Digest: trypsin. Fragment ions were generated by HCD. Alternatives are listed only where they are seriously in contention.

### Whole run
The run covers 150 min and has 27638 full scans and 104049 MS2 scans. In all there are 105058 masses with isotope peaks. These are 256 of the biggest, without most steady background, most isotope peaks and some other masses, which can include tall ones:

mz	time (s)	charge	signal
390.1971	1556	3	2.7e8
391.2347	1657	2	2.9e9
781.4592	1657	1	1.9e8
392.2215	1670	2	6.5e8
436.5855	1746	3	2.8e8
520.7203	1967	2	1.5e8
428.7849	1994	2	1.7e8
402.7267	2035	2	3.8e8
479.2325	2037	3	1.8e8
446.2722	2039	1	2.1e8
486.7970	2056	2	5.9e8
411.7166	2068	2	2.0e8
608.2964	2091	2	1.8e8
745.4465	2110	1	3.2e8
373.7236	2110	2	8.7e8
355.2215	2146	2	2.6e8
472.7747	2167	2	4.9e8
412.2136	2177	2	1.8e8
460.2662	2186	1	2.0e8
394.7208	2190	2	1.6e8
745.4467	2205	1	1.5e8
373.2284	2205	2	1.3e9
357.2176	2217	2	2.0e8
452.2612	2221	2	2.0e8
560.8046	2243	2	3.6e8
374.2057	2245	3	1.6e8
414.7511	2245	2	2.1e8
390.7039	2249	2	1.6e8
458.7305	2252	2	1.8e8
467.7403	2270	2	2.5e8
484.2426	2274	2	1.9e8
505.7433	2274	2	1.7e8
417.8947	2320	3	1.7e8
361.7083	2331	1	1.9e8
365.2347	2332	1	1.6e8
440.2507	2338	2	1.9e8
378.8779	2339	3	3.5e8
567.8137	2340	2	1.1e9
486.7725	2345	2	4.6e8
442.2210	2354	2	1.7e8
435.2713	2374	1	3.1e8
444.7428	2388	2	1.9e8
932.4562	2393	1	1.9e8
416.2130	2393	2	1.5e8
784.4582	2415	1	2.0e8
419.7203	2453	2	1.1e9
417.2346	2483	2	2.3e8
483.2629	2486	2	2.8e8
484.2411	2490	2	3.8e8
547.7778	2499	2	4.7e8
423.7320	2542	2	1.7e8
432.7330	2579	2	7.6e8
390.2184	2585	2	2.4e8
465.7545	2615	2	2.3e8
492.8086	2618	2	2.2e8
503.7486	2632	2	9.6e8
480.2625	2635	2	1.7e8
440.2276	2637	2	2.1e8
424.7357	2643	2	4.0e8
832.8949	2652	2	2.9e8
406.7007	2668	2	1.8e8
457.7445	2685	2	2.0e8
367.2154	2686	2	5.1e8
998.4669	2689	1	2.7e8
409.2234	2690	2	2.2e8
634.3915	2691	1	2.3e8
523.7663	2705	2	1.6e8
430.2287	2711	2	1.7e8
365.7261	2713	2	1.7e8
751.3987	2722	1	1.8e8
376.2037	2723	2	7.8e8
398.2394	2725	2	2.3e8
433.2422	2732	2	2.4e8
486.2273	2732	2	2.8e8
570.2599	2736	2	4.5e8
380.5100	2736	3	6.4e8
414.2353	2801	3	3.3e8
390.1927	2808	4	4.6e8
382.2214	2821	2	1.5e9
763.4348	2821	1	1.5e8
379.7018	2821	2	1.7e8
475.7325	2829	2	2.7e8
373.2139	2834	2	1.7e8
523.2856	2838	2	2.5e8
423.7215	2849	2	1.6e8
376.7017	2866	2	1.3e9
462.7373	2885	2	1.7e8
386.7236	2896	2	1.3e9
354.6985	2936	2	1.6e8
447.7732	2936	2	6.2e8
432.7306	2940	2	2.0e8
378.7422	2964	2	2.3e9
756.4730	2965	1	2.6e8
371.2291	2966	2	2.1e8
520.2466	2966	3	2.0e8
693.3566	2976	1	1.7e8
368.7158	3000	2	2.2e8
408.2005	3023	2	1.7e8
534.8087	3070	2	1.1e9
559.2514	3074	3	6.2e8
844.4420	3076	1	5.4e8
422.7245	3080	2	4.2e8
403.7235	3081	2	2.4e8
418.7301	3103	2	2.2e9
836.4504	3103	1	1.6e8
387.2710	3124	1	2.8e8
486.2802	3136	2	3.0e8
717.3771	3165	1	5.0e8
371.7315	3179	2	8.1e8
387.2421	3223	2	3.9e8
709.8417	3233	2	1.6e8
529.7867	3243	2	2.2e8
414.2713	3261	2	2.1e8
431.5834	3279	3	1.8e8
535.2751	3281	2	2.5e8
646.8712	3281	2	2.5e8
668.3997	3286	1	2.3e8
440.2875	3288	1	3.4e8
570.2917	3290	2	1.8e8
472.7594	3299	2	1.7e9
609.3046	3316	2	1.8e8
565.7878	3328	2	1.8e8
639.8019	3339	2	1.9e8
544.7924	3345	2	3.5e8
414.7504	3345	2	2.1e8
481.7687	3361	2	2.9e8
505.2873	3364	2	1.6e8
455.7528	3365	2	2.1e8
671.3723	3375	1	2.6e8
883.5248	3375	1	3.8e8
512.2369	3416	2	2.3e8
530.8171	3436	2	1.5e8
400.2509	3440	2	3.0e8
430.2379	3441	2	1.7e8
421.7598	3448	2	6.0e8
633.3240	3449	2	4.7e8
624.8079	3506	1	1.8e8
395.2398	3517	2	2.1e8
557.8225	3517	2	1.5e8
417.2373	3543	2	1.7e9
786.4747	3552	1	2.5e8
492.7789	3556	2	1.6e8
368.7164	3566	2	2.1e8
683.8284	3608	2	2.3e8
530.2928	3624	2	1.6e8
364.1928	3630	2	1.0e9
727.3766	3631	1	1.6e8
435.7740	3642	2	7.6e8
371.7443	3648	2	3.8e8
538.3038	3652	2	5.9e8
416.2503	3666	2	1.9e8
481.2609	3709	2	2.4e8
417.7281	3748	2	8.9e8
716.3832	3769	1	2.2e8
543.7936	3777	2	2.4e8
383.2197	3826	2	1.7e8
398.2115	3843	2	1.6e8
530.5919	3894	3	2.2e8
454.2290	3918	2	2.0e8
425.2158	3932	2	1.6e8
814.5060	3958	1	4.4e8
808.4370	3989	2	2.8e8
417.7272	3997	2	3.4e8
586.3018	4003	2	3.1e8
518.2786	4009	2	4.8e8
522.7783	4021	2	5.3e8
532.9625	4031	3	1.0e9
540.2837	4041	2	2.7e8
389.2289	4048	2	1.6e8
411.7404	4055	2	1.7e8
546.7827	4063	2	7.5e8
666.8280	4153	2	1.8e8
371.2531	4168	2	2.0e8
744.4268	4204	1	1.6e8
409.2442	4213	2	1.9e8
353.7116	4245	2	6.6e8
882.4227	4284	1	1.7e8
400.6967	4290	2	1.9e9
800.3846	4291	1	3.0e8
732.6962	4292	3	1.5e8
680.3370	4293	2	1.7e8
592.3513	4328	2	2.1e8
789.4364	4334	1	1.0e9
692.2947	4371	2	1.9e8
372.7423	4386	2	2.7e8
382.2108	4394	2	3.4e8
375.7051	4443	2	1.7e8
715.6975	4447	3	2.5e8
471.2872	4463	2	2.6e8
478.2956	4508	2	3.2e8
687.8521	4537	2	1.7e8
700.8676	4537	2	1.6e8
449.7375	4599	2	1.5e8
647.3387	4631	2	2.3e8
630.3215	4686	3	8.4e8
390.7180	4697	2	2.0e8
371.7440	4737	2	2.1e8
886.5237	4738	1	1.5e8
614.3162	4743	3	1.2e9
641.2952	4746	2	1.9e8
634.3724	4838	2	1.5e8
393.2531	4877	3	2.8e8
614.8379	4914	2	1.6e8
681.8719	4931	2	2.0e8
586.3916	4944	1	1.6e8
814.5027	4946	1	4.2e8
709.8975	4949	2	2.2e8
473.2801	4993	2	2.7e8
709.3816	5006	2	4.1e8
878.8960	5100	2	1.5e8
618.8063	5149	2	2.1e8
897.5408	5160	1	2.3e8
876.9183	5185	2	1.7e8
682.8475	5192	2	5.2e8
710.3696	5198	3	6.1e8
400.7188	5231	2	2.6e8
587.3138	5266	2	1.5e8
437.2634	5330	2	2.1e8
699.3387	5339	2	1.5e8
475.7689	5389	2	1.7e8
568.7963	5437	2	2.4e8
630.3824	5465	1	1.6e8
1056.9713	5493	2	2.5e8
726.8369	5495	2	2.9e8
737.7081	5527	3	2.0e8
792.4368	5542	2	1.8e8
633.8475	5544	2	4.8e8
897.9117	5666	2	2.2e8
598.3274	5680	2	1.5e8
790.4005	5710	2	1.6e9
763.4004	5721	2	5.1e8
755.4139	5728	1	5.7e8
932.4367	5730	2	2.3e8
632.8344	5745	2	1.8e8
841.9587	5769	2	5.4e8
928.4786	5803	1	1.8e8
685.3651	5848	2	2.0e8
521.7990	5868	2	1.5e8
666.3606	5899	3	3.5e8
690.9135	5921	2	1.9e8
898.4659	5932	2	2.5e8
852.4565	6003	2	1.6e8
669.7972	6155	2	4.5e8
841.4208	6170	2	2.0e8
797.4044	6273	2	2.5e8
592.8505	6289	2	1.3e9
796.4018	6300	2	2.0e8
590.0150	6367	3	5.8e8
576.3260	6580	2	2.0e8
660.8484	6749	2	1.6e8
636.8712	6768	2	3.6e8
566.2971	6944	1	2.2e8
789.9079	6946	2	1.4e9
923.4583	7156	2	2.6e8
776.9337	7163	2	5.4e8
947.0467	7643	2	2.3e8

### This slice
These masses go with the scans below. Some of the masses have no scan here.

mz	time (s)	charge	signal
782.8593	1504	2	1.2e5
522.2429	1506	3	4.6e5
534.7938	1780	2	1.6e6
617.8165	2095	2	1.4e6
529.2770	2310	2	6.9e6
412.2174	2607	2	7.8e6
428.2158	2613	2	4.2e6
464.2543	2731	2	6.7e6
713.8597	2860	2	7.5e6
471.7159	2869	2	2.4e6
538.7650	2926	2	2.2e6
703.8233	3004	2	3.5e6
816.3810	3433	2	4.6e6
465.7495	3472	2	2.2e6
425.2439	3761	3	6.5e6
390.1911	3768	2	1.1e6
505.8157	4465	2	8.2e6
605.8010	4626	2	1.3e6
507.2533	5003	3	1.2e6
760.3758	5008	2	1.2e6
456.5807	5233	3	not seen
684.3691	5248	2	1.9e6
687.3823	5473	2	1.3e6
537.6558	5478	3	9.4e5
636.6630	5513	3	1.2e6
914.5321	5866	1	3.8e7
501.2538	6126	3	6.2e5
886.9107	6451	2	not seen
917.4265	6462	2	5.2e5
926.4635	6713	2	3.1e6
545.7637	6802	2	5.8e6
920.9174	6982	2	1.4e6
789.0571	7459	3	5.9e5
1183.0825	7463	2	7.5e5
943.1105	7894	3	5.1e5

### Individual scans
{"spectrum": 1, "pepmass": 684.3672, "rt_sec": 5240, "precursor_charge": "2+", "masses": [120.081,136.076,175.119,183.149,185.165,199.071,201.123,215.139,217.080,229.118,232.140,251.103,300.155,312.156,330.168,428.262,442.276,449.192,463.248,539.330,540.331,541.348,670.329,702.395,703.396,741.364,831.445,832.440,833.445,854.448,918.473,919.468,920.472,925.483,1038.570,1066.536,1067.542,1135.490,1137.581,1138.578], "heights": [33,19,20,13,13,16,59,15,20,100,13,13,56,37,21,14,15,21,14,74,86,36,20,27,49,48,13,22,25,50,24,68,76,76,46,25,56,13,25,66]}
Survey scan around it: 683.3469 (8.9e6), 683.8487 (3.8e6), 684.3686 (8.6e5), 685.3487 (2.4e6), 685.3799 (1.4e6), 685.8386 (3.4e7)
Annotation: 175.119 [y1], 670.329 [y6], 741.364 [y7], 854.448 [y8], 925.483 [y9], 463.248 [y9 2+], 1038.570 [y10], 217.080 [b2], 330.168 [b3], 199.071 [b2-H2O], 312.156 [b3-H2O]
Peptide matches:
1. ESIIALAEHAASR: near certain

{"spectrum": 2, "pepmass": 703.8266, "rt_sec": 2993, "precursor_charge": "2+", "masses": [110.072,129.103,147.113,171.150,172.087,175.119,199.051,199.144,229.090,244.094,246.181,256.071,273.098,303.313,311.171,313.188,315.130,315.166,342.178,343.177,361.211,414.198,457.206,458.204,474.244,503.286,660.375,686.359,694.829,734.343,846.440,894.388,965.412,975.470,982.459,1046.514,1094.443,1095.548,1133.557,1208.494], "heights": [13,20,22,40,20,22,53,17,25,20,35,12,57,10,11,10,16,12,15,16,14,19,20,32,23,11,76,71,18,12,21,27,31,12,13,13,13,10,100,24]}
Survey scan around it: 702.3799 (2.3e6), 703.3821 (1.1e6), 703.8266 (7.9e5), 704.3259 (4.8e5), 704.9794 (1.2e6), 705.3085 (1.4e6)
Annotation: 147.113 [y1], 734.343 [y6], 894.388 [y7], 965.412 [y8], 1094.443 [y9], 1208.494 [y10], 199.144 [b2], 313.188 [b3], 129.103 [y1-H2O], 171.150 [a2], 694.829 [precursor-H2O 2+], 315.130 [int NEA], 414.198 [int VNEA]
Peptide matches:
1. VVNEAC[+57.0215]FDNNPK: near certain

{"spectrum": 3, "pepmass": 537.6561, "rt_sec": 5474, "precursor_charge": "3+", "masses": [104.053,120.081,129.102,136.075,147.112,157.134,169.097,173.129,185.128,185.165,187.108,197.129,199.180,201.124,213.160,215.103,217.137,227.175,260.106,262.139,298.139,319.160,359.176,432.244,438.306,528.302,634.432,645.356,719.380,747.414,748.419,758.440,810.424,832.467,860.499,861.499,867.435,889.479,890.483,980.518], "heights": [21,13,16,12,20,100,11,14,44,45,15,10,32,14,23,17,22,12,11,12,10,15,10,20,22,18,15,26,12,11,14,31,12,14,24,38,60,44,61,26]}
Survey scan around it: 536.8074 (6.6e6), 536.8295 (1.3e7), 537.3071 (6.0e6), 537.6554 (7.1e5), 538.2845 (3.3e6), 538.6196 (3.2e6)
Annotation: 147.112 [y1], 438.306 [b4], 634.432 [b6], 129.102 [y1-H2O], 136.075 [Y immonium]
Peptide matches:
1. KPVIPVPAGYEILSK: toss-up

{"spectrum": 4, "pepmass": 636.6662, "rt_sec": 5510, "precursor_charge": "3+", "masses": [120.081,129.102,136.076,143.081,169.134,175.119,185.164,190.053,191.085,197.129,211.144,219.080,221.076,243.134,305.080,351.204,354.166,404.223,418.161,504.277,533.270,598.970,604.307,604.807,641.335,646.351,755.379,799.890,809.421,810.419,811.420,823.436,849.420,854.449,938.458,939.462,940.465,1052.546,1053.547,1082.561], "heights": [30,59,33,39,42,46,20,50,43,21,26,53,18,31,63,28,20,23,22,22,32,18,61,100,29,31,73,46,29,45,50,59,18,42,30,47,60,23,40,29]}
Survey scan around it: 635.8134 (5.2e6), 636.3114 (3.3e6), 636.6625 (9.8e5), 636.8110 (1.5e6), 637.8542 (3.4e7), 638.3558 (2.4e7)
Annotation: 351.204 [y3], 823.436 [y7], 799.890 [y14 2+], 849.420 [y15 2+], 598.970 [y16 3+], 211.144 [b2], 129.102 [y1-H2O], 120.081 [F immonium]
Peptide matches:
1. LPVSEDTNTKPLFDFGK: very likely

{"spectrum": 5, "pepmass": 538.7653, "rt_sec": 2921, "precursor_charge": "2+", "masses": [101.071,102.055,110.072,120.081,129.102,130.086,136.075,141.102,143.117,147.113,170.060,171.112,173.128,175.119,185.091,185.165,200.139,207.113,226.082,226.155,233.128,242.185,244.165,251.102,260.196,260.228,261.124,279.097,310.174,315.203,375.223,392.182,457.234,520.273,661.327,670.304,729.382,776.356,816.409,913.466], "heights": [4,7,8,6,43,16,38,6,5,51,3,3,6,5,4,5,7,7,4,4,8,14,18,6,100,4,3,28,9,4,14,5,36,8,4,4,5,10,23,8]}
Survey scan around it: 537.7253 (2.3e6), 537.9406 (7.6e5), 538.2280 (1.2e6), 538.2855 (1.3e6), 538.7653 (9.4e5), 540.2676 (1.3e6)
Annotation: 147.113 [y1], 244.165 [y2], 315.203 [y3], 729.382 [y7], 816.409 [y8], 913.466 [y9], 457.234 [y9 2+], 261.124 [b2], 129.102 [y1-H2O], 130.086 [y1-NH3], 226.155 [y2-H2O], 233.128 [a2], 102.055 [E immonium], 136.075 [Y immonium]
Peptide matches:
1. YPSEDVAAPK: near certain

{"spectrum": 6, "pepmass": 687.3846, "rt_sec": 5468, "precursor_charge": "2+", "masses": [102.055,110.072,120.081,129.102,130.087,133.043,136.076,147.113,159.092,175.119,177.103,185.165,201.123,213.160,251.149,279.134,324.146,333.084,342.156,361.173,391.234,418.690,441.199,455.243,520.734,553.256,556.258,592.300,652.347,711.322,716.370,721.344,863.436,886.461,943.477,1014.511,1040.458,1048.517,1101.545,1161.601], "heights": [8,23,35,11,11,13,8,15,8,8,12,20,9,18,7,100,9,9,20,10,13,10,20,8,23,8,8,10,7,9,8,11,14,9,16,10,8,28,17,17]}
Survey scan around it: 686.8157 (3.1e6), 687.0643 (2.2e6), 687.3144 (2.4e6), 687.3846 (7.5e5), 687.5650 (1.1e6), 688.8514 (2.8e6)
Annotation: 175.119 [y1], 716.370 [y6], 863.436 [y7], 1048.517 [y9], 1161.601 [y10], 213.160 [b2], 185.165 [a2], 102.055 [E immonium], 120.081 [F immonium]
Peptide matches:
1. VLLGQFENNLAR: very likely

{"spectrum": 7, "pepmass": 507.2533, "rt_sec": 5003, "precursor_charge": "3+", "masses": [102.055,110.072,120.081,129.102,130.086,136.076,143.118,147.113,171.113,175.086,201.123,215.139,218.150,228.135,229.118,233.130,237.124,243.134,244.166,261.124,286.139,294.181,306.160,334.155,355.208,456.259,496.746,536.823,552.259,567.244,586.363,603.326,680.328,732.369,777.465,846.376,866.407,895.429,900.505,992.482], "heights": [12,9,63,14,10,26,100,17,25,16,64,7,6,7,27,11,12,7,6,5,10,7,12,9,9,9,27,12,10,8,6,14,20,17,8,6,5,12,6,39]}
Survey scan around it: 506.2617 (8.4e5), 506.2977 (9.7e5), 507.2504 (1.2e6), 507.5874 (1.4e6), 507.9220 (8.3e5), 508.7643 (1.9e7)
Annotation: 147.113 [y1], 218.150 [y2], 355.208 [y3], 456.259 [y4], 603.326 [y5], 732.369 [y6], 895.429 [y7], 992.482 [y8], 496.746 [y8 2+], 171.113 [b2], 286.139 [b3], 129.102 [y1-H2O], 130.086 [y1-NH3], 201.123 [y2-NH3], 552.259 [y9-H2O 2+], 143.118 [a2], 215.139 [int IE-CO], 229.118 [int LD], 233.130 [int PY-CO], 243.134 [int IE], 261.124 [int PY], 102.055 [E immonium], 110.072 [H immonium], 120.081 [F immonium], 136.076 [Y immonium]
Peptide matches:
1. GLDIEPYEFTHAK: near certain

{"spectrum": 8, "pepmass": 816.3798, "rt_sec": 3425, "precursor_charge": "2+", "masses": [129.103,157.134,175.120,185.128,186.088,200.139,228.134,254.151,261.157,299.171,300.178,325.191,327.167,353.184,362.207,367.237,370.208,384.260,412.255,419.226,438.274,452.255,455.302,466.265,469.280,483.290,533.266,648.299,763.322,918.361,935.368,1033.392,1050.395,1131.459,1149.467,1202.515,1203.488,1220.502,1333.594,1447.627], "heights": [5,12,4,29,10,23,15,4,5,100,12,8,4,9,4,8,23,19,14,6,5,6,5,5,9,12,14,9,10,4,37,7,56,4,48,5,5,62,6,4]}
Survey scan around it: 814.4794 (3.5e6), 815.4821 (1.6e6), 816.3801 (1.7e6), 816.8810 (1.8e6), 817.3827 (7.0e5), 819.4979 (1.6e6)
Annotation: 261.157 [y2], 362.207 [y3], 419.226 [y4], 533.266 [y5], 648.299 [y6], 763.322 [y7], 935.368 [y9], 1050.395 [y10], 1149.467 [y11], 1220.502 [y12], 1333.594 [y13], 1447.627 [y14], 185.128 [b2], 299.171 [b3], 412.255 [b4], 483.290 [b5], 129.103 [y1-H2O], 1131.459 [y11-H2O], 1203.488 [y12-NH3], 466.265 [b5-NH3], 157.134 [a2], 384.260 [a4], 186.088 [int AN], 200.139 [int NI-CO], 228.134 [int NI], 370.208 [int ANIA]
Peptide matches:
1. IANIAVDGDDDNGTNK: near certain

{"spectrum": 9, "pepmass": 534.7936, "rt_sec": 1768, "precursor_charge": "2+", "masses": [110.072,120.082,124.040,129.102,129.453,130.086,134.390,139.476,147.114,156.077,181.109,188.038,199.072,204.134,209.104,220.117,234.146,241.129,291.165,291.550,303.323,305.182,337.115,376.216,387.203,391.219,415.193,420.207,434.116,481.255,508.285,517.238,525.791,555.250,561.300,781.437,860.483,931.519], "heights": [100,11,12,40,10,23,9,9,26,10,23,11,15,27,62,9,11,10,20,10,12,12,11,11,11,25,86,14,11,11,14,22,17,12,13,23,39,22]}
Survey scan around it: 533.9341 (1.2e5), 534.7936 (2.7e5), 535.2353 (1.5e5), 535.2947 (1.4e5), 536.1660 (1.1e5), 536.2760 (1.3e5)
Annotation: 147.114 [y1], 204.134 [y2], 305.182 [y3], 376.216 [y4], 561.300 [y6], 860.483 [y9], 931.519 [y10], 209.104 [b2], 508.285 [b5], 129.102 [y1-H2O], 130.086 [y1-NH3], 181.109 [a2], 525.791 [precursor-H2O 2+], 110.072 [H immonium]
Peptide matches:
1. HASLVGQATGK: near certain

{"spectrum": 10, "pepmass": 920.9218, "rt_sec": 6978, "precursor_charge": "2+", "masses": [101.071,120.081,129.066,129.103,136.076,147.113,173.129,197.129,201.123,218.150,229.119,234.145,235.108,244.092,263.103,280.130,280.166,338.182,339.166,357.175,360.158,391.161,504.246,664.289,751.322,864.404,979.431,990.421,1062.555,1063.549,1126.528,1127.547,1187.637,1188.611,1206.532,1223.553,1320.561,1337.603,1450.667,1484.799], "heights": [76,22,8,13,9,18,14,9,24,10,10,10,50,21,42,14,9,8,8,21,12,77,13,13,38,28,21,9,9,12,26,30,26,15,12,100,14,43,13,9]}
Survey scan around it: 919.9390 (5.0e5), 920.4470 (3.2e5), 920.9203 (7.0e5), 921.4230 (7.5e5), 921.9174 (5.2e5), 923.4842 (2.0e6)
Annotation: 147.113 [y1], 234.145 [y2], 664.289 [y6], 751.322 [y7], 864.404 [y8], 979.431 [y9], 1223.553 [y11], 1337.603 [y12], 263.103 [b2], 391.161 [b3], 504.246 [b4], 129.103 [y1-H2O], 1206.532 [y11-NH3], 1320.561 [y12-NH3], 235.108 [a2], 173.129 [int LS-CO], 201.123 [int LS], 229.119 [int DL], 360.158 [int PFD], 101.071 [Q immonium], 120.081 [F immonium]
Peptide matches:
1. DFQINPFDLSNNSDSK: near certain

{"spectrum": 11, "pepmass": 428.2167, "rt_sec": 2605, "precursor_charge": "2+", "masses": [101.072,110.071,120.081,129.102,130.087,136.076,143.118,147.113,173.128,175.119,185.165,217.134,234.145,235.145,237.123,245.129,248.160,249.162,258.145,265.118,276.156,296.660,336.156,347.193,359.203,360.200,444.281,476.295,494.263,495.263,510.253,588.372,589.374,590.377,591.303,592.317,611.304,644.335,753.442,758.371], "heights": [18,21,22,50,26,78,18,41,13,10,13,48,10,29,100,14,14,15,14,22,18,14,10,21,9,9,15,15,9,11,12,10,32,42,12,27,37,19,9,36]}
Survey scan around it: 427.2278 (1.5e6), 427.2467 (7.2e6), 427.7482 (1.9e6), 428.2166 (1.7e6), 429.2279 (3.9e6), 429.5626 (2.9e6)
Annotation: 147.113 [y1], 276.156 [y2], 347.193 [y3], 510.253 [y4], 611.304 [y5], 758.371 [y6], 245.129 [b2], 129.102 [y1-H2O], 130.087 [y1-NH3], 258.145 [y2-H2O], 217.134 [a2], 336.156 [int TYA], 120.081 [F immonium], 136.076 [Y immonium]
Peptide matches:
1. PFTYAEK: near certain

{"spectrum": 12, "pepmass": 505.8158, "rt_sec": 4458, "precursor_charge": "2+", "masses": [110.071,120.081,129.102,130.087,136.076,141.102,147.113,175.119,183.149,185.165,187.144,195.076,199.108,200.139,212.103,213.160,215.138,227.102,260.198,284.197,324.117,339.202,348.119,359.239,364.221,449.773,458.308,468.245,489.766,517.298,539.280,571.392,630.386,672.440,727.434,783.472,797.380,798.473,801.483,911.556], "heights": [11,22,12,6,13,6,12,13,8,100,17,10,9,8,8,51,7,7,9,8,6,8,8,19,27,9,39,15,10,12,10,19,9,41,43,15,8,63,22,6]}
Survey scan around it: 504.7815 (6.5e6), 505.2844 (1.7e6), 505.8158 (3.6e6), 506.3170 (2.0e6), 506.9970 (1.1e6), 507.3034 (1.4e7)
Annotation: 147.113 [y1], 260.198 [y2], 517.298 [y4], 630.386 [y5], 727.434 [y6], 364.221 [y6 2+], 798.473 [y7], 911.556 [y8], 213.160 [b2], 284.197 [b3], 129.102 [y1-H2O], 130.087 [y1-NH3], 185.165 [a2], 339.202 [int PIQ], 468.245 [int PIQE]
Peptide matches:
1. VIAPIQELK: near certain

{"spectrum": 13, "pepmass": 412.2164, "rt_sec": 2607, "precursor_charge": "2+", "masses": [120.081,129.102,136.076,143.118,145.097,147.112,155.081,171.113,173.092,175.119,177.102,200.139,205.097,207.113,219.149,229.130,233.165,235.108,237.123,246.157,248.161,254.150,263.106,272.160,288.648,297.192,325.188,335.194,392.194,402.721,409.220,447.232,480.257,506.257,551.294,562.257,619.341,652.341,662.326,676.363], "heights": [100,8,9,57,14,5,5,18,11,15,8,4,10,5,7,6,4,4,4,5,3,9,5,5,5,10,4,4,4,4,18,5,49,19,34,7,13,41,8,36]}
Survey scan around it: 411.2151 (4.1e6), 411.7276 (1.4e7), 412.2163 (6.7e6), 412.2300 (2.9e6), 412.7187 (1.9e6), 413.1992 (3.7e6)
Annotation: 147.112 [y1], 248.161 [y2], 335.194 [y3], 506.257 [y5], 619.341 [y6], 676.363 [y7], 205.097 [b2], 129.102 [y1-H2O], 177.102 [a2], 120.081 [F immonium]
Peptide matches:
1. FGLGNSTK: very likely

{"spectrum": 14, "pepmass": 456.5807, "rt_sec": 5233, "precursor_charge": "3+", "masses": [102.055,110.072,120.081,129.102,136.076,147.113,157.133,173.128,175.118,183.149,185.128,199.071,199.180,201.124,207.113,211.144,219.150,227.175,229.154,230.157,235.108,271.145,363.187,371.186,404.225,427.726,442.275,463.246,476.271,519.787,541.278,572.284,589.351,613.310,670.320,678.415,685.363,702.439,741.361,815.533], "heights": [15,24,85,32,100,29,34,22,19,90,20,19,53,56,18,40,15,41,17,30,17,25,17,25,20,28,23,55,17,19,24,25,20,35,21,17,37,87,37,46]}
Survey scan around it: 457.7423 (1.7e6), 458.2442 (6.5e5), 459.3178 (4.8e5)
Same neutral mass as scan 1, in a different charge state and at about the same time. The peaks in common include scan 1's y1, y6, y7 and y9 2+.
Annotation: 175.118 [y1], 404.225 [y4], 541.278 [y5], 271.145 [y5 2+], 670.320 [y6], 741.361 [y7], 371.186 [y7 2+], 427.726 [y8 2+], 463.246 [y9 2+], 519.787 [y10 2+], 199.071 [b2-H2O], 102.055 [a1], 110.072 [H immonium]
Peptide matches:
1. ESIIALAEHAASR: near certain

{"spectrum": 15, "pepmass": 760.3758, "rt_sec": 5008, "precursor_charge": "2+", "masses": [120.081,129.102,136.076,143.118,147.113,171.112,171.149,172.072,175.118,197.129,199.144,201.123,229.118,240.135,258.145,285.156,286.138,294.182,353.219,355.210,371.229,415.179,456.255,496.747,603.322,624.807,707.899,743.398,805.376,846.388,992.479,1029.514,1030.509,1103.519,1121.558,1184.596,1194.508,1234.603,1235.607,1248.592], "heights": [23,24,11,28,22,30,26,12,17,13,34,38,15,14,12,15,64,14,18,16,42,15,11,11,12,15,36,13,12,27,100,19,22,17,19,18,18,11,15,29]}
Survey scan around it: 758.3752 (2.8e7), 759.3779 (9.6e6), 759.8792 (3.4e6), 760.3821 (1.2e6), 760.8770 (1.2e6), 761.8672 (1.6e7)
Same neutral mass as scan 7, at another charge and at about the same time. Recurring here: scan 7's b2, b3, y1, y3, y4, y5, y8 and y8 2+.
Annotation: 147.113 [y1], 355.210 [y3], 456.255 [y4], 603.322 [y5], 992.479 [y8], 496.747 [y8 2+], 1234.603 [y10], 171.112 [b2], 286.138 [b3], 129.102 [y1-H2O], 201.123 [y2-NH3], 1103.519 [y9-H2O], 143.118 [a2], 258.145 [a3], 229.118 [int LD], 120.081 [F immonium], 136.076 [Y immonium], 1235.607 [y10 isotope]
Peptide matches:
1. GLDIEPYEFTHAK: near certain

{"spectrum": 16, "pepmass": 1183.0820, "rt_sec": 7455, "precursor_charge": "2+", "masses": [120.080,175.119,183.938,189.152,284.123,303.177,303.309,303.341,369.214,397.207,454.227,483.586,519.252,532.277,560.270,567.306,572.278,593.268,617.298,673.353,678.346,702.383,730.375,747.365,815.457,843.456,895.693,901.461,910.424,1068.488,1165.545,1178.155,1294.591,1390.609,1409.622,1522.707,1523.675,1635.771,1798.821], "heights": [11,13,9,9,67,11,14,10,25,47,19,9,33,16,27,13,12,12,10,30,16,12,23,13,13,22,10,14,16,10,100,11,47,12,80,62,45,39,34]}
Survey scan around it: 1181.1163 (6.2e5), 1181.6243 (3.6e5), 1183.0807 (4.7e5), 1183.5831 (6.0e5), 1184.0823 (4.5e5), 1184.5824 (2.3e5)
Annotation: 175.119 [y1], 303.177 [y2], 519.252 [y4], 747.365 [y6], 910.424 [y7], 1068.488 [y9], 1165.545 [y10], 1294.591 [y11], 1409.622 [y12], 1522.707 [y13], 1635.771 [y14], 1798.821 [y15], 454.227 [b5], 567.306 [b6], 730.375 [b7], 843.456 [b8], 702.383 [a7], 284.123 [int PAD], 397.207 [int IPAD], 532.277 [int PSAYL], 560.270 [int PADIY], 673.353 [int PADIYL]
Peptide matches:
1. GIPADIYLIDEPSAYLDSEQR: near certain

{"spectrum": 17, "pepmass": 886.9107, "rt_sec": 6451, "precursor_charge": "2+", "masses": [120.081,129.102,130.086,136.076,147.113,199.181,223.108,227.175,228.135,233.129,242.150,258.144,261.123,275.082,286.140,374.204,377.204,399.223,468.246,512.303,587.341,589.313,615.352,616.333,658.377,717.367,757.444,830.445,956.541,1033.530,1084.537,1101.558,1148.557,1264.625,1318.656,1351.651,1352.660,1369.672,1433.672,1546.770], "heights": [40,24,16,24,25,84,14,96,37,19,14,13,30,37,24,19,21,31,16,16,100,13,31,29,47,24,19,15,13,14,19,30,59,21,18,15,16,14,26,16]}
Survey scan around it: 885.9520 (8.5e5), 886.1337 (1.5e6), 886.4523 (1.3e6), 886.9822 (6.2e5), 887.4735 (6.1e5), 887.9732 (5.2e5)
Annotation: 147.113 [y1], 589.313 [y6], 717.367 [y8], 830.445 [y9], 1101.558 [y12], 1264.625 [y13], 1351.651 [y14], 275.082 [b3], 129.102 [y1-H2O], 130.086 [y1-NH3], 1084.537 [y12-NH3], 242.150 [int LGA], 120.081 [F immonium], 136.076 [Y immonium], 1352.660 [y14 isotope]
Peptide matches:
1. C[+57.0215]GGFSYGDVLGAGAGWAK: very likely

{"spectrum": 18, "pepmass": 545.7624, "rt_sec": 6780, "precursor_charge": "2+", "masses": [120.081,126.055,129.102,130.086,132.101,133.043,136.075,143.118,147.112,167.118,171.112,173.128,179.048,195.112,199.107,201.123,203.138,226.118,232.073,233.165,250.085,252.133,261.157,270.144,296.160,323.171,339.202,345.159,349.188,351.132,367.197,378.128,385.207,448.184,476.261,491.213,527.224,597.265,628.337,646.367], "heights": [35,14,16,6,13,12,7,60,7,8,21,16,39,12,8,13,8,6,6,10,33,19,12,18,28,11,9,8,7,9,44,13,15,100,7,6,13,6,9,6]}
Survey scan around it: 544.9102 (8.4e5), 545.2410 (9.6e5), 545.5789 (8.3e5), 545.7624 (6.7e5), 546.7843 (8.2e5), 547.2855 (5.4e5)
Annotation: 132.101 [y1], 203.138 [y2], 476.261 [y4], 345.159 [y3-H2O], 597.265 [b8-H2O], 133.043 [C(cam) immonium]
Peptide matches:
1. DGSGVGAALC[+57.0215]AL: likely

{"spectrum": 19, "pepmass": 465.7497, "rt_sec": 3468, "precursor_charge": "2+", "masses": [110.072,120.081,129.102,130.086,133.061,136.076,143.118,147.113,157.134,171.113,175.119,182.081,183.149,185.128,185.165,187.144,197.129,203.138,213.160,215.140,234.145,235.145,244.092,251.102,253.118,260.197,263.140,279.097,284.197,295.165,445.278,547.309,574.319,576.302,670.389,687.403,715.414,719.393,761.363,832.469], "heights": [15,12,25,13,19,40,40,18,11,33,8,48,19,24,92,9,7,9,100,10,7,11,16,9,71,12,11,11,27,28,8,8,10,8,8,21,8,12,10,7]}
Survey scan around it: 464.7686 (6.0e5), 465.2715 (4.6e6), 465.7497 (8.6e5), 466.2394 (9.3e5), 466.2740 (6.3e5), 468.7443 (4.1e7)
Annotation: 147.113 [y1], 260.197 [y2], 445.278 [y4], 574.319 [y5], 687.403 [y6], 244.092 [b2], 129.102 [y1-H2O], 130.086 [y1-NH3]
Peptide matches:
1. DQLENALK: very likely

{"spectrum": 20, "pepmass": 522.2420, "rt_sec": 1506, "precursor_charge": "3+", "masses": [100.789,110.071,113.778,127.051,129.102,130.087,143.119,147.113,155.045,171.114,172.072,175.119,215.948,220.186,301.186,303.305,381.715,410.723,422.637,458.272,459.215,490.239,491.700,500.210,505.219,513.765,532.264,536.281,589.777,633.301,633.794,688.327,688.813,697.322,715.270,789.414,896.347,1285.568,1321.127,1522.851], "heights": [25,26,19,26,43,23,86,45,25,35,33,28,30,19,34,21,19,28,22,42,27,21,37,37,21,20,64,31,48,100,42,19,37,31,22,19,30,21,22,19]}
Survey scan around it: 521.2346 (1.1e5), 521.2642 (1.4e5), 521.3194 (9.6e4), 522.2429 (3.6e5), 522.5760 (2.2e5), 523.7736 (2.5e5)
Annotation: 175.119 [y1], 536.281 [y4], 410.723 [y6 2+], 532.264 [y8 2+], 589.777 [y9 2+], 633.301 [y10 2+], 697.322 [y11 2+], 172.072 [b2], 688.327 [y11-H2O 2+], 688.813 [y11-NH3 2+], 155.045 [b2-NH3]
Peptide matches:
1. GNQSDNEQRPTYR: near certain

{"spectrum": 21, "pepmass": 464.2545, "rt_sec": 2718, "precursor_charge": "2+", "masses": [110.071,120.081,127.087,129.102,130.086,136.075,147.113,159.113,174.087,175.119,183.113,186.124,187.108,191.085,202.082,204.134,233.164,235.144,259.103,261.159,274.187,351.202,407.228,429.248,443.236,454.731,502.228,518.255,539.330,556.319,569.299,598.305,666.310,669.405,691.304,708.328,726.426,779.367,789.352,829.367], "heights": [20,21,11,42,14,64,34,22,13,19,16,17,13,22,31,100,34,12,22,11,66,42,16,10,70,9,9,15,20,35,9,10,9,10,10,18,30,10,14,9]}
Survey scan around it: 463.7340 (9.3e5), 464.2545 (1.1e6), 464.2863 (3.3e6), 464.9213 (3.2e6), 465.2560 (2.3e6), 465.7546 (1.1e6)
Annotation: 175.119 [y1], 443.236 [y4], 556.319 [y5], 669.405 [y6], 726.426 [y7], 407.228 [y8 2+], 202.082 [b2], 259.103 [b3], 174.087 [a2]
Peptide matches:
1. NSGIIPGNR: near certain

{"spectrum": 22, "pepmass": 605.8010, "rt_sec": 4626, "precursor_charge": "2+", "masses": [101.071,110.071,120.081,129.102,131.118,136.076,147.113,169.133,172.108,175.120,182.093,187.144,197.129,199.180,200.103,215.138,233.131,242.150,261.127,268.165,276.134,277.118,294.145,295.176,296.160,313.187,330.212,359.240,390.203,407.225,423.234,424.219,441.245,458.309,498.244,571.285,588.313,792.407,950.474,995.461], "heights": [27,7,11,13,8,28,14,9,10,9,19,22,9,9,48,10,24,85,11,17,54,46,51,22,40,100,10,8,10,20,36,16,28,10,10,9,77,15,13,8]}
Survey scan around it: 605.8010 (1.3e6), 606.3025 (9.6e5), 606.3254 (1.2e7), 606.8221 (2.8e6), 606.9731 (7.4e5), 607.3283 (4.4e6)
Annotation: 147.113 [y1], 792.407 [y7], 950.474 [y9], 261.127 [b2], 129.102 [y1-H2O], 197.129 [b2-CH4SO], 498.244 [b5-H2O], 233.131 [a2], 101.071 [Q immonium], 120.081 [F immonium]
Peptide matches:
1. M[+15.9949]LSAPQFAAMK: very likely

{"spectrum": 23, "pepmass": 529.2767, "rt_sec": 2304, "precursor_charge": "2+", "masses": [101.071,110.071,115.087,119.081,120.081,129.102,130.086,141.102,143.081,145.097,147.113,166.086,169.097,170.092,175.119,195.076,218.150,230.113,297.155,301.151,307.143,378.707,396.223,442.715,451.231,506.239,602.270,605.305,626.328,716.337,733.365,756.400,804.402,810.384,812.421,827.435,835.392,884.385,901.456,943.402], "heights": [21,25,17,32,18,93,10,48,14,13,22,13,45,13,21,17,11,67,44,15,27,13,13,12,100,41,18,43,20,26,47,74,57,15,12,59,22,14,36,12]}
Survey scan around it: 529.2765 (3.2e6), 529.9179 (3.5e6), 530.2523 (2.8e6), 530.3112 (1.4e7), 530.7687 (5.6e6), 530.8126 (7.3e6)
Annotation: 147.113 [y1], 307.143 [y2], 506.239 [y4], 605.305 [y5], 733.365 [y6], 804.402 [y7], 901.456 [y8], 451.231 [y8 2+], 130.086 [y1-NH3], 716.337 [y6-NH3], 442.715 [y8-NH3 2+], 129.102 [a2], 141.102 [int PA-CO], 169.097 [int PA], 297.155 [int PAQ], 396.223 [int VPAQ], 101.071 [Q immonium]
Peptide matches:
1. GVPAQVAQC[+57.0215]K: near certain

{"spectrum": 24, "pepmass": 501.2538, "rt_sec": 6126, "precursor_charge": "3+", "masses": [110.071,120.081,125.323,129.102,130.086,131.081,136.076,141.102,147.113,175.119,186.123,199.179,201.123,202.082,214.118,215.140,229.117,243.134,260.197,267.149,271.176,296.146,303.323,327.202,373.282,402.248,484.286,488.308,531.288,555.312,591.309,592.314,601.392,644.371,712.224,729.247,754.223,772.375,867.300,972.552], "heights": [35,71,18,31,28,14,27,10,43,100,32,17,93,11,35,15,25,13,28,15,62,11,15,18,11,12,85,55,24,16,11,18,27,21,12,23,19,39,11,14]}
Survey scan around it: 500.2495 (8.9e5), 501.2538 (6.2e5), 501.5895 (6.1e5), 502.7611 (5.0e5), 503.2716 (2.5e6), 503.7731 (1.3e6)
Annotation: 147.113 [y1], 260.197 [y2], 373.282 [y3], 488.308 [y4], 601.392 [y5], 972.552 [y8], 555.312 [y9 2+], 129.102 [y1-H2O], 130.086 [y1-NH3], 202.082 [a2], 110.071 [H immonium], 136.076 [Y immonium]
Peptide matches:
1. NDYHEELLDILK: near certain

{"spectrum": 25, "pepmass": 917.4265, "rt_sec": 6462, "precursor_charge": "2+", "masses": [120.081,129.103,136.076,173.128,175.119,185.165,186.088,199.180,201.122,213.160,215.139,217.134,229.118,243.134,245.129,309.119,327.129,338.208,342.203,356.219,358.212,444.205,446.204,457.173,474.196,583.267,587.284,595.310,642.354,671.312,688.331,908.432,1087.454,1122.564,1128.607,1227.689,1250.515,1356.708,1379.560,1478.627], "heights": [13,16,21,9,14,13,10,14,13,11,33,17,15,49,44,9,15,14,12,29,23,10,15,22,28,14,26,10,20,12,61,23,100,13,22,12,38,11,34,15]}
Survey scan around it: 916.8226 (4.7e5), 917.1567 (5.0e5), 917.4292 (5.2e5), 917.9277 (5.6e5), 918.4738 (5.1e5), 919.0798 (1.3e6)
Annotation: 175.119 [y1], 583.267 [y4], 1087.454 [y8], 1250.515 [y9], 1379.560 [y10], 1478.627 [y11], 243.134 [b2], 356.219 [b3], 338.208 [b3-H2O], 215.139 [a2], 185.165 [int LV-CO], 201.122 [int VE-CO], 213.160 [int LV], 229.118 [int VE], 342.203 [int LVE], 120.081 [F immonium], 136.076 [Y immonium]
Peptide matches:
1. ELLVEYPEYDC[+57.0215]FTR: near certain

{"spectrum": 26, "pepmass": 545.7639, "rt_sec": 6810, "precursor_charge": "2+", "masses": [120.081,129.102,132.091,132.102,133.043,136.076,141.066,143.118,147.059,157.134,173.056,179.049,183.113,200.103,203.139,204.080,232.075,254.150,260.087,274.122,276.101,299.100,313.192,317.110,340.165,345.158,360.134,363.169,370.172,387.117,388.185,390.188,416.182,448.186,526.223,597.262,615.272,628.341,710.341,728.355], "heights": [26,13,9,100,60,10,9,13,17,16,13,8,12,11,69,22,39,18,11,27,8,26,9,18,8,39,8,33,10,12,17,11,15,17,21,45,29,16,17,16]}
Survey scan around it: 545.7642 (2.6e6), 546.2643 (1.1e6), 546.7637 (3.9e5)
Annotation: 132.102 [y1], 203.139 [y2], 363.169 [y3], 173.056 [b2], 260.087 [b3], 317.110 [b4], 416.182 [b5], 615.272 [b8], 728.355 [b9], 345.158 [y3-H2O], 299.100 [b4-H2O], 526.223 [b7-H2O], 597.262 [b8-H2O], 710.341 [b9-H2O], 388.185 [a5], 200.103 [int GAA], 204.080 [int C[+57.0215]A-CO], 232.075 [int C[+57.0215]A], 274.122 [int LC[+57.0215]], 133.043 [C(cam) immonium]
Peptide matches:
1. DGSGVGAALC[+57.0215]AL: near certain

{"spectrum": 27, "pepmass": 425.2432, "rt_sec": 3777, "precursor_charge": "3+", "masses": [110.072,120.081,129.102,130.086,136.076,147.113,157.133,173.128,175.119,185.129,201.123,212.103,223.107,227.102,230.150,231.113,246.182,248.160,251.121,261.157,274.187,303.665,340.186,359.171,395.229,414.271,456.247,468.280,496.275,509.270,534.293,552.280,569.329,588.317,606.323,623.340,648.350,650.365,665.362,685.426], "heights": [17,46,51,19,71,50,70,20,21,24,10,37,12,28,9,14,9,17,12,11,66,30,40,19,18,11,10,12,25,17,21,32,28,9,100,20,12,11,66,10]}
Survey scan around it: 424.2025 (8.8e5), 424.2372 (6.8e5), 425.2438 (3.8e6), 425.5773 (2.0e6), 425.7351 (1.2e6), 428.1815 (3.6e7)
Annotation: 147.113 [y1], 248.160 [y2], 395.229 [y3], 509.270 [y4], 606.323 [y5], 303.665 [y5 2+], 230.150 [b2], 456.247 [b4], 569.329 [b5], 129.102 [y1-H2O], 130.086 [y1-NH3], 588.317 [y5-H2O], 340.186 [int PEL], 359.171 [int PNF], 468.280 [int KPEL], 120.081 [F immonium]
Peptide matches:
1. TKPELVPNFTK: near certain

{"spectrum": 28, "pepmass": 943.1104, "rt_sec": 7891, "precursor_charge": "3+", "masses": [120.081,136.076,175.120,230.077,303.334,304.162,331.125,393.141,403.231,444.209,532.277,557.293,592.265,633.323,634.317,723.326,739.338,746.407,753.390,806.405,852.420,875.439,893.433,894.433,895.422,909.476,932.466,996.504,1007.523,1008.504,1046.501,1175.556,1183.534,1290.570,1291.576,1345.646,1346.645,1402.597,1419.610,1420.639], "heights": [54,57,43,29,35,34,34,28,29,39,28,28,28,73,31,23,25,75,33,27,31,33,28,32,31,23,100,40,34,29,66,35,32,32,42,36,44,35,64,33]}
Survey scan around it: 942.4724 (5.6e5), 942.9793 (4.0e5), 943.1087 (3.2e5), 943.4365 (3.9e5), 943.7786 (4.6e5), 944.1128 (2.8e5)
Annotation: 175.120 [y1], 304.162 [y2], 403.231 [y3], 532.277 [y4], 633.323 [y5], 746.407 [y6], 875.439 [y7], 932.466 [y8], 1046.501 [y9], 1175.556 [y10], 1290.570 [y11], 1419.610 [y12], 592.265 [b5], 739.338 [b6], 852.420 [b7], 1402.597 [y12-NH3], 1183.534 [y20-NH3 2+], 331.125 [int SNE], 444.209 [int ISNE], 120.081 [F immonium], 1291.576 [y11 isotope]
Peptide matches:
1. LTDDFFISNELIEDENGELTEVER: near certain

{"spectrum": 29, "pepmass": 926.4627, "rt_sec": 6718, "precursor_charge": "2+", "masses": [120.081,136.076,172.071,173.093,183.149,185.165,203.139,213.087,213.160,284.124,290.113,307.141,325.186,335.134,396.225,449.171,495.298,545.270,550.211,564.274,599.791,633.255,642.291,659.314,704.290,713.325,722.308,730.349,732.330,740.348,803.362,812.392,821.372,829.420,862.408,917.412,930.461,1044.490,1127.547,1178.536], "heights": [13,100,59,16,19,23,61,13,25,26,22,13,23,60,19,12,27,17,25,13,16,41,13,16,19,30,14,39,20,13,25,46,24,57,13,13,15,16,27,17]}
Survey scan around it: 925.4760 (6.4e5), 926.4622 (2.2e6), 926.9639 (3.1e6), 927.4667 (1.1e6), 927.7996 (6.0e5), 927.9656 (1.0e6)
Annotation: 203.139 [y2], 172.071 [b2], 335.134 [b3], 545.270 [b5], 659.314 [b6], 730.349 [b7], 829.420 [b8], 930.461 [b9], 642.291 [b6-NH3], 713.325 [b7-NH3], 812.392 [b8-NH3], 307.141 [a3], 173.093 [int TA], 185.165 [int VI-CO], 213.160 [int VI], 325.186 [int PIN], 396.225 [int PINA], 449.171 [int TM[+15.9949]AE], 136.076 [Y immonium]
Peptide matches:
1. GNYPINAVTTM[+15.9949]AETAVIA: near certain

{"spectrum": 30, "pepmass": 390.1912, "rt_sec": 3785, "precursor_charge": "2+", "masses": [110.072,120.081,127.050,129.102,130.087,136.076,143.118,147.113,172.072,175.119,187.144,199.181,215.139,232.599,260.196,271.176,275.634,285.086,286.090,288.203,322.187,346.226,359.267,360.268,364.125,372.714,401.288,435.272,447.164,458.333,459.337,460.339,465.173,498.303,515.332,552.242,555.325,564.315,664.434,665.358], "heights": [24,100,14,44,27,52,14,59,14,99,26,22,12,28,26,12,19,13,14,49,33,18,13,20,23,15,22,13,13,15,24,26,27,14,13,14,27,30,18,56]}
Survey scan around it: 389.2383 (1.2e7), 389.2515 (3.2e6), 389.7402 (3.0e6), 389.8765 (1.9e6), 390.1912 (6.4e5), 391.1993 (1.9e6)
Annotation: none
Peptide matches: not identified

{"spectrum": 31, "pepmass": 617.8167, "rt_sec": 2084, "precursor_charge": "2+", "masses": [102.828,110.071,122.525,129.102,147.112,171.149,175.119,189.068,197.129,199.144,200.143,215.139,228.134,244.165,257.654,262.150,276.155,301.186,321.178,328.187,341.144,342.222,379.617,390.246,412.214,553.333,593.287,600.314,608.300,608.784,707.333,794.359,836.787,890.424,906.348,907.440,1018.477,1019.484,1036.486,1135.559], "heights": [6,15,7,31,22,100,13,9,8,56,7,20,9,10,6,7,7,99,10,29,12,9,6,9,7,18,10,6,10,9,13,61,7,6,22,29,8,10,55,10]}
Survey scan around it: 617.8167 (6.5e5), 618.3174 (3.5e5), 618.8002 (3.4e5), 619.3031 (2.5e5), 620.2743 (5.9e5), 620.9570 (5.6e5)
Annotation: 147.112 [y1], 321.178 [y3], 593.287 [y6], 707.333 [y7], 794.359 [y8], 907.440 [y9], 1036.486 [y10], 1135.559 [y11], 199.144 [b2], 328.187 [b3], 129.102 [y1-H2O], 890.424 [y9-NH3], 1018.477 [y10-H2O], 171.149 [a2], 1019.484 [y10-H2O isotope]
Peptide matches:
1. VVEISNGNTSSK: near certain

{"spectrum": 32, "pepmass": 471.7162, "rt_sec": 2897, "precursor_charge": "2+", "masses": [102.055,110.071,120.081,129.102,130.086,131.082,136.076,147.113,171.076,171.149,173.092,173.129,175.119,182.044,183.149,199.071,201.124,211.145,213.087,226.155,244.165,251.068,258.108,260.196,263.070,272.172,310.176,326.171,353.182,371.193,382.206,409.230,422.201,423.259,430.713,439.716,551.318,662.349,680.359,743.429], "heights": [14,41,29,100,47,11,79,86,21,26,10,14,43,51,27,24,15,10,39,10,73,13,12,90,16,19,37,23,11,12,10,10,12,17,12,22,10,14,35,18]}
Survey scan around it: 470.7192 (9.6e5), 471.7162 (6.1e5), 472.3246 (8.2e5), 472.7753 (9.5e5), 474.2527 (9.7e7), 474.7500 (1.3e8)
Annotation: 147.113 [y1], 310.176 [y2], 423.259 [y3], 551.318 [y4], 680.359 [y5], 263.070 [b2], 129.102 [y1-H2O], 130.086 [y1-NH3], 662.349 [y5-H2O], 199.071 [b2-CH4SO], 439.716 [precursor-CH4SO 2+], 353.182 [int EQL-H2O], 371.193 [int EQL], 102.055 [E immonium], 136.076 [Y immonium]
Peptide matches:
1. DM[+15.9949]EQLYK: near certain

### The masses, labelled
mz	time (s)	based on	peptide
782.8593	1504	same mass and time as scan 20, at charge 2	GNQSDNEQRPTYR
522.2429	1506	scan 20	GNQSDNEQRPTYR
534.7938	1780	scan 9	HASLVGQATGK
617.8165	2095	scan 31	VVEISNGNTSSK
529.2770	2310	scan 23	GVPAQVAQC[+57.0215]K
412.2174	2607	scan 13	FGLGNSTK
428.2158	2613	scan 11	PFTYAEK
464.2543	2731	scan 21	NSGIIPGNR
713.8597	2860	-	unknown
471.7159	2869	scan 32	DM[+15.9949]EQLYK
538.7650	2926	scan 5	YPSEDVAAPK
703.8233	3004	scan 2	VVNEAC[+57.0215]FDNNPK
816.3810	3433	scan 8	IANIAVDGDDDNGTNK
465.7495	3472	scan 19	DQLENALK
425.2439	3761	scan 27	TKPELVPNFTK
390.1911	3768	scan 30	unknown
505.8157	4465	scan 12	VIAPIQELK
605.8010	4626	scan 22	M[+15.9949]LSAPQFAAMK
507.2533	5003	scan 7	GLDIEPYEFTHAK
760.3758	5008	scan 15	GLDIEPYEFTHAK
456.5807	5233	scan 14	ESIIALAEHAASR
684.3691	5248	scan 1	ESIIALAEHAASR
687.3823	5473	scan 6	VLLGQFENNLAR
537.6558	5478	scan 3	KPVIPVPAGYEILSK (uncertain)
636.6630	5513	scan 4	LPVSEDTNTKPLFDFGK
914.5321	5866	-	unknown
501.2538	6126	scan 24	NDYHEELLDILK
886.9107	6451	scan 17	C[+57.0215]GGFSYGDVLGAGAGWAK
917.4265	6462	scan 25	ELLVEYPEYDC[+57.0215]FTR
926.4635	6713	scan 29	GNYPINAVTTM[+15.9949]AETAVIA
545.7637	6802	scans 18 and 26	DGSGVGAALC[+57.0215]AL
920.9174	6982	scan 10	DFQINPFDLSNNSDSK
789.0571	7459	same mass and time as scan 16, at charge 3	GIPADIYLIDEPSAYLDSEQR
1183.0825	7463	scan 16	GIPADIYLIDEPSAYLDSEQR
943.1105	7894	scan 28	LTDDFFISNELIEDENGELTEVER